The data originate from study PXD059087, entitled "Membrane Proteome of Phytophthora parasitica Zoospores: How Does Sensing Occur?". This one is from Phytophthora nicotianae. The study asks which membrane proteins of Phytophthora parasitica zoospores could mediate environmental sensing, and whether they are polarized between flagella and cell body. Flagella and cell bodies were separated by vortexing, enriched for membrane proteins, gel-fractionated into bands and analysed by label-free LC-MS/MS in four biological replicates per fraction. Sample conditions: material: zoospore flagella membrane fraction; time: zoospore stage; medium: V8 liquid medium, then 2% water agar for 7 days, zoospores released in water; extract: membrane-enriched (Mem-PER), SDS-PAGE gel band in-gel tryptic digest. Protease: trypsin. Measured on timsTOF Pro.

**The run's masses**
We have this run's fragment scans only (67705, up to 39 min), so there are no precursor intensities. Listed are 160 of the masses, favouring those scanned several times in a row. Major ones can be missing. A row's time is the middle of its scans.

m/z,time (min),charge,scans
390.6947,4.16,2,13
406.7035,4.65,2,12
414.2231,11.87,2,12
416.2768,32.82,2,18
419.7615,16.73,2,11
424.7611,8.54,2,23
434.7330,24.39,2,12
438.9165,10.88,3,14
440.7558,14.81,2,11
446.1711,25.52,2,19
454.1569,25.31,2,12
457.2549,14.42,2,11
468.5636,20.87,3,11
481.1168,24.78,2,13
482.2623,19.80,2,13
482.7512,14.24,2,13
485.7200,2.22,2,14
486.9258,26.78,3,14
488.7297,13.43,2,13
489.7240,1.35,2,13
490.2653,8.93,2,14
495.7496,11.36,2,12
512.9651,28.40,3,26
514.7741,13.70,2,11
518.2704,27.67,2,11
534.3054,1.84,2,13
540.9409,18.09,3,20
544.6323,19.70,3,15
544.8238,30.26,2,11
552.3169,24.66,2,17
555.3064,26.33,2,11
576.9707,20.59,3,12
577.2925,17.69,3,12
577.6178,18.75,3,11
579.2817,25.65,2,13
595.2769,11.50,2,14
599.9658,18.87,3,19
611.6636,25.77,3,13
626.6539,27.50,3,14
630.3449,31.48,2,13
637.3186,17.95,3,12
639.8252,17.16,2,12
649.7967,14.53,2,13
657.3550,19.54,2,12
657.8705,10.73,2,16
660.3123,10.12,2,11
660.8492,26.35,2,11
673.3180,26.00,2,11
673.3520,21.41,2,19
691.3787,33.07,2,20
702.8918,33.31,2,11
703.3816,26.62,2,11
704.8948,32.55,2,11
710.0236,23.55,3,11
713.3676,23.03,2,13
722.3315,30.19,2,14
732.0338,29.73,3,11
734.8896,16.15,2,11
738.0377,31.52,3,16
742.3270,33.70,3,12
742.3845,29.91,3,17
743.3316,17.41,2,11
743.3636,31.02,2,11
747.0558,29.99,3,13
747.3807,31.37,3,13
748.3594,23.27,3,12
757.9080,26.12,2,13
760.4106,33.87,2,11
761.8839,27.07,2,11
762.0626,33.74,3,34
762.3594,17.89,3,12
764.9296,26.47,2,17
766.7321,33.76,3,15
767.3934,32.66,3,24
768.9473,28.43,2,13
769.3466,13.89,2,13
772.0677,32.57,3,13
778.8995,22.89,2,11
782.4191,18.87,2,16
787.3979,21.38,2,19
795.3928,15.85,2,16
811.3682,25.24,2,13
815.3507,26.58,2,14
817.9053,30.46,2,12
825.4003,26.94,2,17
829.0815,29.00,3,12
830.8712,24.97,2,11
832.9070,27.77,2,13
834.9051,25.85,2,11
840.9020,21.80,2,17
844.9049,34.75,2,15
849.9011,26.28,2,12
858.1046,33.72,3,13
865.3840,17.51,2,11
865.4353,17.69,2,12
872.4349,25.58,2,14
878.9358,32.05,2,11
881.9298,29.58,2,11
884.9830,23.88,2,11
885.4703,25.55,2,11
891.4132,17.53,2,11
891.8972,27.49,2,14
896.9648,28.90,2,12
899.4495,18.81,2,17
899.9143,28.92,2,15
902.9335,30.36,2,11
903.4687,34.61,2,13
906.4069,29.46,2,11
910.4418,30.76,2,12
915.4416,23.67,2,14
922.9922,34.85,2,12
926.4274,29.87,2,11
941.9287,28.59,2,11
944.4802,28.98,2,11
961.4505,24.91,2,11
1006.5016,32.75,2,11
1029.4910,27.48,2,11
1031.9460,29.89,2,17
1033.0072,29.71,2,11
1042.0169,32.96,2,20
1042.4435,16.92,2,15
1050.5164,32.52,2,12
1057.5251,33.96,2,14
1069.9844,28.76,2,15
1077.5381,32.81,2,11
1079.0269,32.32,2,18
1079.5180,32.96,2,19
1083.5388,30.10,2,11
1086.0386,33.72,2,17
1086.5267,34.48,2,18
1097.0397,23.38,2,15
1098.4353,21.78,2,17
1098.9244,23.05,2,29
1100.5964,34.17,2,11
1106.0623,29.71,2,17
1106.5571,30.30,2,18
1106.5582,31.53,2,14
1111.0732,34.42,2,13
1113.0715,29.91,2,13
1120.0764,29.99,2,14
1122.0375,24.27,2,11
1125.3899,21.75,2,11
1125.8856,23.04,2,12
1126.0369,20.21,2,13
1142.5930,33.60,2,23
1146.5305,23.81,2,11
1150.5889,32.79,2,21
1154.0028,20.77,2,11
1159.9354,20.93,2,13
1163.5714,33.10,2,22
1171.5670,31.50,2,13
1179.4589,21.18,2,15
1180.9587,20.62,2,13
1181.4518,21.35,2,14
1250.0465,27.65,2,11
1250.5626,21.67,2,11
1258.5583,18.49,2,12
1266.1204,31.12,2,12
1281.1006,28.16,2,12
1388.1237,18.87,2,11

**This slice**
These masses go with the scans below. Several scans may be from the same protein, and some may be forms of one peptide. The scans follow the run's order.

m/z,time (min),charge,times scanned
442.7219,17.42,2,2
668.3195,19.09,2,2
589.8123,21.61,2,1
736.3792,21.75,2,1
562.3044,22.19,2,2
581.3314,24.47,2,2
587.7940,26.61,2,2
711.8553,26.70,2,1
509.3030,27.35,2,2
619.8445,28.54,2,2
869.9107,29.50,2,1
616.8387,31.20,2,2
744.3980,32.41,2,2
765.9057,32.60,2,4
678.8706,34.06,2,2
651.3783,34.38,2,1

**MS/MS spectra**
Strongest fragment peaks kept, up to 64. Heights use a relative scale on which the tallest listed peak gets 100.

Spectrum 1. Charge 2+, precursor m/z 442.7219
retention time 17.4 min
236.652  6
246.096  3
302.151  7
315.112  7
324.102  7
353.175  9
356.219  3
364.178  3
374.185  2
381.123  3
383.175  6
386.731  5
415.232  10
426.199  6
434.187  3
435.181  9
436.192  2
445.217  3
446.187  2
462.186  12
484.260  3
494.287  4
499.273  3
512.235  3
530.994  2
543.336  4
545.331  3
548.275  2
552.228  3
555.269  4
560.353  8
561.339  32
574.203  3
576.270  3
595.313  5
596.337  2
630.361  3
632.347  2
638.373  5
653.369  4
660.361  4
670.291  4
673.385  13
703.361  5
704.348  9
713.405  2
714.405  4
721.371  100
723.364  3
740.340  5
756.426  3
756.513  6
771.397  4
Leading candidate: YC[Carbamidomethyl]GPFIK
ID confidence: likely
Alternative assignments: none
Source protein: NADH dehydrogenase subunit 11 (nad11, A0A222AK80), if the peptide is right
Matched peaks: 561.339 (y5); 721.371 (y6); 324.102 (b2); 381.123 (b3); 704.348 (y6-NH3); 302.151 (int GPF); 315.112 (int C[Carbamidomethyl]GP); 415.232 (int GPFI)

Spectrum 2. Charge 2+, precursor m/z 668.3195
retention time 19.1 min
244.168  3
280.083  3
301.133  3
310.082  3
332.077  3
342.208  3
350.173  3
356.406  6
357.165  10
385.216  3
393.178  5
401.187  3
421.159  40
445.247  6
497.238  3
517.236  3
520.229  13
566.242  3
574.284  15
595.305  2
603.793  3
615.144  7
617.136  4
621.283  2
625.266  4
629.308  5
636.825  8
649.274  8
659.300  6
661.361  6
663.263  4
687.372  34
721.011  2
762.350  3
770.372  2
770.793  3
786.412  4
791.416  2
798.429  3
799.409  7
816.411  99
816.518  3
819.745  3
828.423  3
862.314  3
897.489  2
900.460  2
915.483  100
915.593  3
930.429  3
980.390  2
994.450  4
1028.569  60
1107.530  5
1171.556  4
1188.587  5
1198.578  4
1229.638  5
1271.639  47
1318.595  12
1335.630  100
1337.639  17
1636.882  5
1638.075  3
Leading candidate: M[Oxidation]C[Carbamidomethyl]LVEIENSPK
ID confidence: confident
Alternative assignments: none
Source protein: NADH dehydrogenase subunit 11 (nad11, A0A222AK80)
Matched peaks: 244.168 (y2); 445.247 (y4); 574.284 (y5); 687.372 (y6); 816.411 (y7); 915.483 (y8); 1028.569 (y9); 1188.587 (y10); 421.159 (b3); 520.229 (b4); 649.274 (b5); 762.350 (b6); 897.489 (y8-H2O); 1171.556 (y10-NH3); 280.083 (a2); 1335.630 (p)

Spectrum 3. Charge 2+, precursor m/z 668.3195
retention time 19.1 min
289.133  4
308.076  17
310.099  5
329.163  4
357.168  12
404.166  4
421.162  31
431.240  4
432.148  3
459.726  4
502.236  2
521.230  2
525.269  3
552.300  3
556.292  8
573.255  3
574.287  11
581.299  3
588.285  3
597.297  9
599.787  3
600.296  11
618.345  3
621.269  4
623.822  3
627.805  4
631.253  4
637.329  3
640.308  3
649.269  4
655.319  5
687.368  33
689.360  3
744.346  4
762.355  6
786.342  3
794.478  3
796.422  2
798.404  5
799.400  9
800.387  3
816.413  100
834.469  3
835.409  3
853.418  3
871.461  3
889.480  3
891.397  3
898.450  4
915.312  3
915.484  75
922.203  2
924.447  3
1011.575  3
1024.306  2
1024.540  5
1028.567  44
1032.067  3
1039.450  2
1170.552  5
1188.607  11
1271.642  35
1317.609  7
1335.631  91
The same precursor as scan 2 and at about the same time. The peaks in common include scan 2's b5, b6, y5, y6, y7, y8, y9 and y10.
Leading candidate: M[Oxidation]C[Carbamidomethyl]LVEIENSPK
ID confidence: confident
Alternative assignments: none
Source protein: NADH dehydrogenase subunit 11 (nad11, A0A222AK80)
Matched peaks: 574.287 (y5); 687.368 (y6); 816.413 (y7); 915.484 (y8); 1028.567 (y9); 1188.607 (y10); 308.076 (b2); 421.162 (b3); 649.269 (b5); 762.355 (b6); 891.397 (b7); 798.404 (y7-H2O); 898.450 (y8-NH3); 631.253 (b5-H2O); 744.346 (b6-H2O); 1335.631 (p); 502.236 (int C[Carbamidomethyl]LVE)

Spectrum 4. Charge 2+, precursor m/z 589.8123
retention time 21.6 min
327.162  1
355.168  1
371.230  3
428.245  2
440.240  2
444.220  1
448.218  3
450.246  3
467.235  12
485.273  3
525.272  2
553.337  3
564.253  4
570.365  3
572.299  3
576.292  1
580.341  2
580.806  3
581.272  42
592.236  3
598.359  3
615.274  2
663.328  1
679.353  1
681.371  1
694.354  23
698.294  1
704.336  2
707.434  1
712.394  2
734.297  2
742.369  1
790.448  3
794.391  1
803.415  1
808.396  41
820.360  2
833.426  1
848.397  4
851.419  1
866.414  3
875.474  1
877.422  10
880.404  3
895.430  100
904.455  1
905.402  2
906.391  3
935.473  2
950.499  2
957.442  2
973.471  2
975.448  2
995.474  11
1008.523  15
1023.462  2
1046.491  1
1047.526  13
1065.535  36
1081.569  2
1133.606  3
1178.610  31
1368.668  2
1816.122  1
Leading candidate: LGISNINYER
ID confidence: confident
Alternative assignments: none
Source protein: NADH dehydrogenase subunit 11 (nad11, A0A222AK80)
Matched peaks: 581.272 (y4); 694.354 (y5); 808.396 (y6); 895.430 (y7); 448.218 (y7 2+); 1008.523 (y8); 1065.535 (y9); 371.230 (b4); 485.273 (b5); 598.359 (b6); 712.394 (b7); 877.422 (y7-H2O); 1047.526 (y9-H2O); 580.341 (b6-H2O); 570.365 (a6); 580.806 (p-H2O 2+)

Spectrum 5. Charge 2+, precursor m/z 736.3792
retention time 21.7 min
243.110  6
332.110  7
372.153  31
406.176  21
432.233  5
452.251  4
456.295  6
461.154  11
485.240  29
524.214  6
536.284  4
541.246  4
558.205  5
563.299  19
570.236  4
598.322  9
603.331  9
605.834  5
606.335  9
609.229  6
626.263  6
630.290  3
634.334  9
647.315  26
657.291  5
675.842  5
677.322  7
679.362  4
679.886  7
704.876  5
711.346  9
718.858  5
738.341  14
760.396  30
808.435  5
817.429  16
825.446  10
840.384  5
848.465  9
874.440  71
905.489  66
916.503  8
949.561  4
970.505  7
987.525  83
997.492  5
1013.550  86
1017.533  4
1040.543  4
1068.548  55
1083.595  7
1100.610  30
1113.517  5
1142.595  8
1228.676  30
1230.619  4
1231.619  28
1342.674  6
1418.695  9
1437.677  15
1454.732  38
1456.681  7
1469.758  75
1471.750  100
Leading candidate: NEQILNLNTEQR
ID confidence: confident
Alternative assignments: none
Source protein: NADH dehydrogenase subunit 11 (nad11, A0A222AK80)
Matched peaks: 647.315 (y5); 760.396 (y6); 874.440 (y7); 987.525 (y8); 1100.610 (y9); 1228.676 (y10); 679.362 (y11 2+); 372.153 (b3); 485.240 (b4); 598.322 (b5); 825.446 (b7); 1040.543 (b9); 630.290 (y5-NH3); 970.505 (y8-NH3); 1083.595 (y9-NH3); 605.834 (y10-H2O 2+); 1471.750 (p)
Likely co-fragmented peptide: SDEEPVDVM[Oxidation]PAIR, 2+, precursor 737.36. Ions: 332.110 (b3); 456.295 (y4); 461.154 (b4); 558.205 (b5); 603.331 (y5); 817.429 (y7); 1013.550 (y9); 1142.595 (y10)

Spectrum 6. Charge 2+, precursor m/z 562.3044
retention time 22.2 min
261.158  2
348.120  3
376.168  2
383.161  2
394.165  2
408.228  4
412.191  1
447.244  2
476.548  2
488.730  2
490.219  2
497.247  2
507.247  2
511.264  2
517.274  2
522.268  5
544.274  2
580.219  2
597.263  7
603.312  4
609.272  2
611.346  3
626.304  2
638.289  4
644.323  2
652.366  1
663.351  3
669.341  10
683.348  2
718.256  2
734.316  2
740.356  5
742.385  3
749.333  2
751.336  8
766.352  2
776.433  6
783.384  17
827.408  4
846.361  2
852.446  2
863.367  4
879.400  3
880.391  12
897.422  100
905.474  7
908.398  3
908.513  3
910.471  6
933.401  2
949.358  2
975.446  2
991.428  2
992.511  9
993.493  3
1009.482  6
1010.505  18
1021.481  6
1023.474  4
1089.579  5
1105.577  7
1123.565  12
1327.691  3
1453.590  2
Leading candidate: IINNFNFNK
ID confidence: confident
Alternative assignments: none
Source protein: NADH dehydrogenase subunit 11 (nad11, A0A222AK80)
Matched peaks: 261.158 (y2); 408.228 (y3); 522.268 (y4); 669.341 (y5); 783.384 (y6); 897.422 (y7); 1010.505 (y8); 766.352 (y6-NH3); 880.391 (y7-NH3); 993.493 (y8-NH3); 497.247 (y8-NH3 2+)

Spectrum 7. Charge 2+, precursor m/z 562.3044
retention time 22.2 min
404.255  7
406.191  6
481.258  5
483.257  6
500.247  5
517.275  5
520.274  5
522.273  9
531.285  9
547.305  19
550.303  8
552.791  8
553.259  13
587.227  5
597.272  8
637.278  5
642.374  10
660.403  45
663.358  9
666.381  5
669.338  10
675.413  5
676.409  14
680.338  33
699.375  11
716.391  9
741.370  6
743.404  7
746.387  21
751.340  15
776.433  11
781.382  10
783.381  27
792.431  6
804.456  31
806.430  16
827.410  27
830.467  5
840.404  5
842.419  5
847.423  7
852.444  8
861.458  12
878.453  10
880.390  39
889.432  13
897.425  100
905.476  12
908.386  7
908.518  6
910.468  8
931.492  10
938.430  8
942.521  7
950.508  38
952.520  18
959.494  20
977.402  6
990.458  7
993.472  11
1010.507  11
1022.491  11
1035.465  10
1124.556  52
The same precursor as scan 6 and at about the same time. The peaks in common include that scan's y4, y5, y6, y7 and y8.
Leading candidate: IINNFNFNK
ID confidence: confident
Alternative assignments: none
Source protein: NADH dehydrogenase subunit 11 (nad11, A0A222AK80)
Matched peaks: 522.273 (y4); 669.338 (y5); 783.381 (y6); 897.425 (y7); 1010.507 (y8); 880.390 (y7-NH3)

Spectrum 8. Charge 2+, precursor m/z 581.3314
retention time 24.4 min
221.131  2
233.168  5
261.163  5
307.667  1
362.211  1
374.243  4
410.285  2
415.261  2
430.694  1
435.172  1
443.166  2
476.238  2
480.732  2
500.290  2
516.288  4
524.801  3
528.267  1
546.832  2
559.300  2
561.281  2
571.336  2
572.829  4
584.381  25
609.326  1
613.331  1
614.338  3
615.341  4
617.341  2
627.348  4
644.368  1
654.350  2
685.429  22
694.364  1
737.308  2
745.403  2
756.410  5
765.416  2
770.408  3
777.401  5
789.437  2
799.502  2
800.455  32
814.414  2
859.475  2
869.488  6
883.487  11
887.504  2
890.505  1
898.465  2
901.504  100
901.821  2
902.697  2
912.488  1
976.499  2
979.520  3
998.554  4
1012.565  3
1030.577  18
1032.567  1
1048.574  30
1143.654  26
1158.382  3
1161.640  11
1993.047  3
Leading candidate: IFTDTPLVQK
ID confidence: confident
Alternative assignments: none
Source protein: NADH dehydrogenase subunit 11 (nad11, A0A222AK80)
Matched peaks: 374.243 (y3); 584.381 (y5); 685.429 (y6); 800.455 (y7); 901.504 (y8); 1048.574 (y9); 261.163 (b2); 362.211 (b3); 887.504 (b8); 883.487 (y8-H2O); 1030.577 (y9-H2O); 770.408 (b7-H2O); 869.488 (b8-H2O); 233.168 (a2)

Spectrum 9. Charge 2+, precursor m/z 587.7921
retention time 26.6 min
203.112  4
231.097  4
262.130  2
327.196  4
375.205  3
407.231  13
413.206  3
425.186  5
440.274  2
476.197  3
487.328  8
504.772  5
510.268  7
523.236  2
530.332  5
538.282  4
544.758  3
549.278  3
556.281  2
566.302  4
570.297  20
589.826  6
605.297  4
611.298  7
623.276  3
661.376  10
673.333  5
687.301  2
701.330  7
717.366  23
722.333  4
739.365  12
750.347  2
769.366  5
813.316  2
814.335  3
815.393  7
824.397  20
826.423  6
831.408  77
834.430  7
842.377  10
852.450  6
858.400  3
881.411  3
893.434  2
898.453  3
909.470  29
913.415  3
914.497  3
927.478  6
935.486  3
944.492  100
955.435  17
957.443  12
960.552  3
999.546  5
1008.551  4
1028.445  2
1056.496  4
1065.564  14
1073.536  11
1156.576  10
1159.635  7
Leading candidate: TEINFYYPK
ID confidence: confident
Alternative assignments: none
Source protein: NADH dehydrogenase subunit 11 (nad11, A0A222AK80)
Matched peaks: 407.231 (y3); 570.297 (y4); 717.366 (y5); 831.408 (y6); 944.492 (y7); 1073.536 (y8); 231.097 (b2); 605.297 (b5); 750.347 (b6-H2O); 913.415 (b7-H2O); 375.205 (int INF); 425.186 (int NFY)

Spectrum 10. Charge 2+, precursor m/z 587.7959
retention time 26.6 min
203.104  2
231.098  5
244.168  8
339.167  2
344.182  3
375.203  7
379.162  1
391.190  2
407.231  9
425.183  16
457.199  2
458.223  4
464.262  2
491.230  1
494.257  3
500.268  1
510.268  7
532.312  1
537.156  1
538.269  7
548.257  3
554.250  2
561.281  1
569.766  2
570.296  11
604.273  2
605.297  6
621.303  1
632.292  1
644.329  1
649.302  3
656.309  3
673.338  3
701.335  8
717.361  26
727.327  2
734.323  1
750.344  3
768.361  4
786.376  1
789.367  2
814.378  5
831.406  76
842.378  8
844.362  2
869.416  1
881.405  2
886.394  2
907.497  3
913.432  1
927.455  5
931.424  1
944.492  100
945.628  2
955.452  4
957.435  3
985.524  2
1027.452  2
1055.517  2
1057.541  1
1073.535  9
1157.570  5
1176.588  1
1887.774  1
The same precursor as scan 9 and at about the same time. Shared peaks include scan 9's b2, b5, y3, y4, y5, y6, y7 and y8.
Leading candidate: TEINFYYPK
ID confidence: confident
Alternative assignments: none
Source protein: NADH dehydrogenase subunit 11 (nad11, A0A222AK80)
Matched peaks: 244.168 (y2); 407.231 (y3); 570.296 (y4); 717.361 (y5); 831.406 (y6); 944.492 (y7); 1073.535 (y8); 231.098 (b2); 344.182 (b3); 458.223 (b4); 605.297 (b5); 768.361 (b6); 931.424 (b7); 814.378 (y6-NH3); 927.455 (y7-NH3); 1055.517 (y8-H2O); 750.344 (b6-H2O); 203.104 (a2); 375.203 (int INF); 425.183 (int NFY); 538.269 (int INFY)

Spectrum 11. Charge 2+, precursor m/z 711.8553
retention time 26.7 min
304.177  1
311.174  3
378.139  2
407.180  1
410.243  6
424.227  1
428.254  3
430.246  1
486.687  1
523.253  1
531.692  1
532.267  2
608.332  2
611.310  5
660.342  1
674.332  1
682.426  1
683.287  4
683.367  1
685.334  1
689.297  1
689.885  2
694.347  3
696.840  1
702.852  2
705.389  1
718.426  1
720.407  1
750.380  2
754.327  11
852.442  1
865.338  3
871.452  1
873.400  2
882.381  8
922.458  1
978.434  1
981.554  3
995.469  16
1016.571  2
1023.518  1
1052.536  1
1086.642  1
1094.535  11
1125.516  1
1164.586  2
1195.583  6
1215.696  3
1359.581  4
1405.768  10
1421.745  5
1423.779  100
Leading candidate: NLTVLQAC[Carbamidomethyl]N[Deamidated]NFK
ID confidence: possible
Alternative assignments: NLTVLQAC[Carbamidomethyl]NN[Deamidated]FK, possible
Source protein: NADH dehydrogenase subunit 11 (nad11, A0A222AK80)
Matched peaks (top candidate): 523.253 (y4); 683.287 (y5); 754.327 (y6); 882.381 (y7); 995.469 (y8); 1094.535 (y9); 1195.583 (y10); 428.254 (b4); 978.434 (y8-NH3); 311.174 (b3-H2O); 410.243 (b4-H2O); 702.852 (p-H2O 2+)

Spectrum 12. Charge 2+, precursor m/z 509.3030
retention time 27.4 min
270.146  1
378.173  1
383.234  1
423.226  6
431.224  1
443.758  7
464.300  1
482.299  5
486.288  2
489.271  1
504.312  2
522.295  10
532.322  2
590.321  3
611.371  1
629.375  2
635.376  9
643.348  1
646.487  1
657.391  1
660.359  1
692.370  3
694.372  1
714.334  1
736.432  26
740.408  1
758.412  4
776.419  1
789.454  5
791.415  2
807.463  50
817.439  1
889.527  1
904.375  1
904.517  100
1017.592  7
Leading candidate: LPGLTFLEK
ID confidence: likely
Alternative assignments: none
Source protein: NADH dehydrogenase subunit 11 (nad11, A0A222AK80), if the peptide is right
Matched peaks: 807.463 (y7); 904.517 (y8); 482.299 (b5); 629.375 (b6); 789.454 (y7-H2O); 443.758 (y8-H2O 2+); 1017.592 (p)

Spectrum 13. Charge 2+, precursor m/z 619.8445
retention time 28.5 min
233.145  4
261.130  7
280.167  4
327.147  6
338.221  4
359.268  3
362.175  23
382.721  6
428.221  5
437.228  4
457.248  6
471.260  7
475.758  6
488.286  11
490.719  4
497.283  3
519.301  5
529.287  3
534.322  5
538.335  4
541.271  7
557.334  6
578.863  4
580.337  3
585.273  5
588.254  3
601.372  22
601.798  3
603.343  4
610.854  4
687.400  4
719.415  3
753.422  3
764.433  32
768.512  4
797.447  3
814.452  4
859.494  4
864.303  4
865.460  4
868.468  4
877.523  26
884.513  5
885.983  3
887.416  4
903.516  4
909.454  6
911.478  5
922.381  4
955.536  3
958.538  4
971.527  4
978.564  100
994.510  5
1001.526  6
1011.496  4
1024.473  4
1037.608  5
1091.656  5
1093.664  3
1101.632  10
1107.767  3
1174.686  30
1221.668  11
Leading candidate: M[Oxidation]ITIYINNIK
ID confidence: confident
Alternative assignments: none
Source protein: NADH dehydrogenase subunit 11 (nad11, A0A222AK80)
Matched peaks: 488.286 (y4); 601.372 (y5); 764.433 (y6); 382.721 (y6 2+); 877.523 (y7); 978.564 (y8); 1091.656 (y9); 261.130 (b2); 362.175 (b3); 865.460 (b7); 471.260 (y4-NH3); 457.248 (b4-H2O); 610.854 (p-H2O 2+)

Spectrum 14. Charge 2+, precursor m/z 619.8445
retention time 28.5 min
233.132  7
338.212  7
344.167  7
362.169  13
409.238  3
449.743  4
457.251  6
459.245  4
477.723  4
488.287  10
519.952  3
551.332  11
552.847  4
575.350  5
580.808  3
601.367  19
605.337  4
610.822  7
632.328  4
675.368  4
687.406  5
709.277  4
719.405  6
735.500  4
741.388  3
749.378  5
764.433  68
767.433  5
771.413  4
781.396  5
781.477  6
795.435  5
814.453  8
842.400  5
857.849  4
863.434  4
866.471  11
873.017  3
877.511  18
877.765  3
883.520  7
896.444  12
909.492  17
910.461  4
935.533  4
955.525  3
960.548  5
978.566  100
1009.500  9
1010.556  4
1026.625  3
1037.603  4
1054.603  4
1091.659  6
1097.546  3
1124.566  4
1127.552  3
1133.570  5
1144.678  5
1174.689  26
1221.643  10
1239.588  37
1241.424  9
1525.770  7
Same precursor as scan 13 and at about the same time. Recurring here: that scan's b3, y4, y5, y6, y7, y8 and y9.
Leading candidate: M[Oxidation]ITIYINNIK
ID confidence: confident
Alternative assignments: none
Source protein: NADH dehydrogenase subunit 11 (nad11, A0A222AK80)
Matched peaks: 488.287 (y4); 601.367 (y5); 764.433 (y6); 877.511 (y7); 978.566 (y8); 1091.659 (y9); 362.169 (b3); 960.548 (y8-H2O); 344.167 (b3-H2O); 457.251 (b4-H2O); 687.406 (b6-CH4SO); 233.132 (a2)

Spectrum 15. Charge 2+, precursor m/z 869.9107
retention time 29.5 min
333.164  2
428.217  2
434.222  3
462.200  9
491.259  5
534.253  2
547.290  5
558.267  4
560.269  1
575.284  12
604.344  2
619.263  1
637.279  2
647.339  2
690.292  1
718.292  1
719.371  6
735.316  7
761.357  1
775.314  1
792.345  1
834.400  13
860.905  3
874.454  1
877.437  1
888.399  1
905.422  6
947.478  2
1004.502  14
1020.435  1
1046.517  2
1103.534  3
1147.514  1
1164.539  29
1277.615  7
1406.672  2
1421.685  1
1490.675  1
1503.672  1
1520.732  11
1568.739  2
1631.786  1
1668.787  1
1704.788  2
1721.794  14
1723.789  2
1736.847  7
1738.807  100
Leading candidate: FANEIC[Carbamidomethyl]GIDDLGTTGR
ID confidence: confident
Alternative assignments: none
Source protein: NADH dehydrogenase subunit 11 (nad11, A0A222AK80)
Matched peaks: 491.259 (y5); 604.344 (y6); 719.371 (y7); 834.400 (y8); 947.478 (y9); 1004.502 (y10); 1164.539 (y11); 1277.615 (y12); 1406.672 (y13); 462.200 (b4); 575.284 (b5); 735.316 (b6); 792.345 (b7); 905.422 (b8); 1147.514 (y11-NH3); 1503.672 (y14-NH3); 718.292 (b6-NH3); 775.314 (b7-NH3); 888.399 (b8-NH3); 547.290 (a5); 860.905 (p-H2O 2+); 1738.807 (p); 428.217 (int ANEI)

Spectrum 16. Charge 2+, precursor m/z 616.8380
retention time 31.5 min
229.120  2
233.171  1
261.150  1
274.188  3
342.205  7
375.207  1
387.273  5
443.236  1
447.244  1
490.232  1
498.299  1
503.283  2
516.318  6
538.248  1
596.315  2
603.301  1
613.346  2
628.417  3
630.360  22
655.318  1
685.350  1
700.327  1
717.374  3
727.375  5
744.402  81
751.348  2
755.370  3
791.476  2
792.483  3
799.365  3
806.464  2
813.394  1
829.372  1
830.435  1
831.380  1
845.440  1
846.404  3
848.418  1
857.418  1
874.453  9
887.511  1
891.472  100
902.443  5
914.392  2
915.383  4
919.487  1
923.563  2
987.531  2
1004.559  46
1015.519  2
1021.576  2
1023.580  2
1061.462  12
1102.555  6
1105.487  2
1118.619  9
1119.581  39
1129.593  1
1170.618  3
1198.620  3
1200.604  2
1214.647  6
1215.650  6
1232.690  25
Leading candidate: IDIFNNEIVR
ID confidence: confident
Alternative assignments: none
Source protein: NADH dehydrogenase subunit 11 (nad11, A0A222AK80)
Matched peaks: 274.188 (y2); 387.273 (y3); 516.318 (y4); 630.360 (y5); 744.402 (y6); 891.472 (y7); 1004.559 (y8); 1119.581 (y9); 229.120 (b2); 342.205 (b3); 846.404 (b7); 498.299 (y4-H2O); 727.375 (y6-NH3); 874.453 (y7-NH3); 987.531 (y8-NH3); 1102.555 (y9-NH3); 700.327 (b6-NH3); 829.372 (b7-NH3); 375.207 (int IFN); 490.232 (int DIFN)

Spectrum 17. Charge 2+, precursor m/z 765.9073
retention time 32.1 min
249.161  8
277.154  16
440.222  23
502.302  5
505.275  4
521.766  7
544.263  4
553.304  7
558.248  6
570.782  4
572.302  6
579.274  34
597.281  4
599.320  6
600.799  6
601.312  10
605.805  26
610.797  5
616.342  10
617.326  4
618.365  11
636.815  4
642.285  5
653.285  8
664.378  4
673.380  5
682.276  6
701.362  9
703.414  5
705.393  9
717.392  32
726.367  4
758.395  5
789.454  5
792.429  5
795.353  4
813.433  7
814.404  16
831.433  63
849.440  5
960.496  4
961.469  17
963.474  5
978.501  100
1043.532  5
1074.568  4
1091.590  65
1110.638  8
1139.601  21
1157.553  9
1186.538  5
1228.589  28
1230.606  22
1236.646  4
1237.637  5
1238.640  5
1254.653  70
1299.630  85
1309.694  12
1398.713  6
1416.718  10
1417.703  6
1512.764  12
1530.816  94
Leading candidate: LYYLFNTNLQNK
ID confidence: confident
Alternative assignments: none
Source protein: NADH dehydrogenase subunit 11 (nad11, A0A222AK80)
Matched peaks: 502.302 (y4); 616.342 (y5); 717.392 (y6); 831.433 (y7); 978.501 (y8); 1091.590 (y9); 1254.653 (y10); 1417.703 (y11); 277.154 (b2); 440.222 (b3); 553.304 (b4); 814.404 (b6); 599.320 (y5-NH3); 813.433 (y7-H2O); 960.496 (y8-H2O); 961.469 (y8-NH3); 1074.568 (y9-NH3); 1236.646 (y10-H2O); 1237.637 (y10-NH3); 249.161 (a2); 1238.640 (y10-NH3 isotope)

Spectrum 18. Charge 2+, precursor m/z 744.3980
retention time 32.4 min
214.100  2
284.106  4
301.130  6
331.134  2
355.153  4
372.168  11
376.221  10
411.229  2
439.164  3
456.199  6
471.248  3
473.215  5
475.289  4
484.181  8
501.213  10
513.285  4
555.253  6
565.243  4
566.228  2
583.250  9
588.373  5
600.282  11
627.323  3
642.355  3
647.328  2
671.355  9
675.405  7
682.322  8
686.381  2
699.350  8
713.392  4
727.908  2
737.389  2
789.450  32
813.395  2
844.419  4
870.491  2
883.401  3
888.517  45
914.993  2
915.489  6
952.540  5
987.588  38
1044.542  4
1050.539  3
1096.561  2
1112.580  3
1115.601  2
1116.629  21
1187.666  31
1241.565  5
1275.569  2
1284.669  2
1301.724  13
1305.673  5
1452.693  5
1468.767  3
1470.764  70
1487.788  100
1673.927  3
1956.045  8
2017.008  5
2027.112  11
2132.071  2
Leading candidate: WNAEVVNSLVSAAK
ID confidence: confident
Alternative assignments: none
Source protein: 6,7-dimethyl-8-ribityllumazine synthase (L914_09511, W2NC28)
Matched peaks: 376.221 (y4); 475.289 (y5); 588.373 (y6); 675.405 (y7); 789.450 (y8); 888.517 (y9); 987.588 (y10); 1116.629 (y11); 1187.666 (y12); 1301.724 (y13); 301.130 (b2); 372.168 (b3); 501.213 (b4); 600.282 (b5); 699.350 (b6); 813.395 (b7); 1112.580 (b10); 1284.669 (y13-NH3); 642.355 (y13-H2O 2+); 284.106 (b2-NH3); 484.181 (b4-NH3); 583.250 (b5-NH3); 682.322 (b6-NH3); 883.401 (b8-NH3); 473.215 (a4); 671.355 (a6); 1487.788 (p)

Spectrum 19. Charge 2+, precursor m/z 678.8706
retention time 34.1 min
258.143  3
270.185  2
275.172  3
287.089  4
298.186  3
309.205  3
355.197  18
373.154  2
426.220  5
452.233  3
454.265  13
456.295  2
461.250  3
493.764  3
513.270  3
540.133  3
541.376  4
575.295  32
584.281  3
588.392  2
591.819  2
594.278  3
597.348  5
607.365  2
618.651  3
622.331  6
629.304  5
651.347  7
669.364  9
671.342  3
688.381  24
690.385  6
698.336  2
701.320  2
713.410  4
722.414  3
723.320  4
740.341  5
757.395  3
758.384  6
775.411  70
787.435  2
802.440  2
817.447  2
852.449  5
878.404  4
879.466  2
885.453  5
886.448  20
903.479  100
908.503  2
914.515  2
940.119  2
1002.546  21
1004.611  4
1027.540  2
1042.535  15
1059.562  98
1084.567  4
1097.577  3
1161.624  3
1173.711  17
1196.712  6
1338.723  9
Leading candidate: none found

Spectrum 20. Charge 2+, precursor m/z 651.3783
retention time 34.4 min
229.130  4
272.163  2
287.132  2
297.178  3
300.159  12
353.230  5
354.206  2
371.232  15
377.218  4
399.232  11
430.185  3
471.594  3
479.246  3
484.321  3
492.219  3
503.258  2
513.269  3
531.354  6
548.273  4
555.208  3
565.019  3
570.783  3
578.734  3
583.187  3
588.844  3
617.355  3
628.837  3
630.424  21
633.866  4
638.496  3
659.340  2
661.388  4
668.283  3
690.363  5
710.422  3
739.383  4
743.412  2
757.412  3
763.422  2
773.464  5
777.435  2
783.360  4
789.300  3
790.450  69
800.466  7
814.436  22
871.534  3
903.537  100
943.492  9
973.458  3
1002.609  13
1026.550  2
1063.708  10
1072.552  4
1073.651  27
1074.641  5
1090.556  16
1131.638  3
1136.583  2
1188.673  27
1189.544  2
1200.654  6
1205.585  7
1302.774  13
Leading candidate: LDAVIC[Carbamidomethyl]VGTLIK
ID confidence: confident
Alternative assignments: none
Source protein: 6,7-dimethyl-8-ribityllumazine synthase (L914_09511, W2NC28)
Matched peaks: 531.354 (y5); 630.424 (y6); 790.450 (y7); 903.537 (y8); 1002.609 (y9); 1073.651 (y10); 1188.673 (y11); 300.159 (b3); 399.232 (b4); 272.163 (a3); 371.232 (a4)

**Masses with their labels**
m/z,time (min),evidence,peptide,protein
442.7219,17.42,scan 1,YC[Carbamidomethyl]GPFIK (uncertain),"nad11, if the peptide is right"
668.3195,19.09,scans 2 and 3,M[Oxidation]C[Carbamidomethyl]LVEIENSPK,nad11
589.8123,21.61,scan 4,LGISNINYER,nad11
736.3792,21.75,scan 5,NEQILNLNTEQR,nad11
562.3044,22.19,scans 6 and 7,IINNFNFNK,nad11
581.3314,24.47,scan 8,IFTDTPLVQK,nad11
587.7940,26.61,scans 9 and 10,TEINFYYPK,nad11
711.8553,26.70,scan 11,NLTVLQAC[Carbamidomethyl]N[Deamidated]NFK (site uncertain),nad11
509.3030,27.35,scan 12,LPGLTFLEK (uncertain),"nad11, if the peptide is right"
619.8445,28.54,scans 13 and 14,M[Oxidation]ITIYINNIK,nad11
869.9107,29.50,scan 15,FANEIC[Carbamidomethyl]GIDDLGTTGR,nad11
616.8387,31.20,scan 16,IDIFNNEIVR,nad11
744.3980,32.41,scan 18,WNAEVVNSLVSAAK,"6,7-dimethyl-8-ribityllumazine synthase (W2NC28)"
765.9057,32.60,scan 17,LYYLFNTNLQNK,nad11
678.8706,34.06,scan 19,not assigned,-
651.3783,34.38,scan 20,LDAVIC[Carbamidomethyl]VGTLIK,"6,7-dimethyl-8-ribityllumazine synthase (W2NC28)"

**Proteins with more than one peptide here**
- Scans 2, 3, 4, 5, 6, 7, 8, 9, 10, 11, 13, 14, 15, 16 and 17: 11 peptides of NADH dehydrogenase subunit 11 (nad11, A0A222AK80). These scans cover residues 1-10, 16-27, 47-57, 72-81, 155-170, 174-182, 233-242, 331-340, 505-516, 565-576 and 617-625 of its 669 residues. Scans 1 and 12 may belong here too.
- Scans 18 and 20: 2 peptides of 6,7-dimethyl-8-ribityllumazine synthase (L914_09511, W2NC28). These scans cover residues 42-55 and 92-103 of its 225 residues.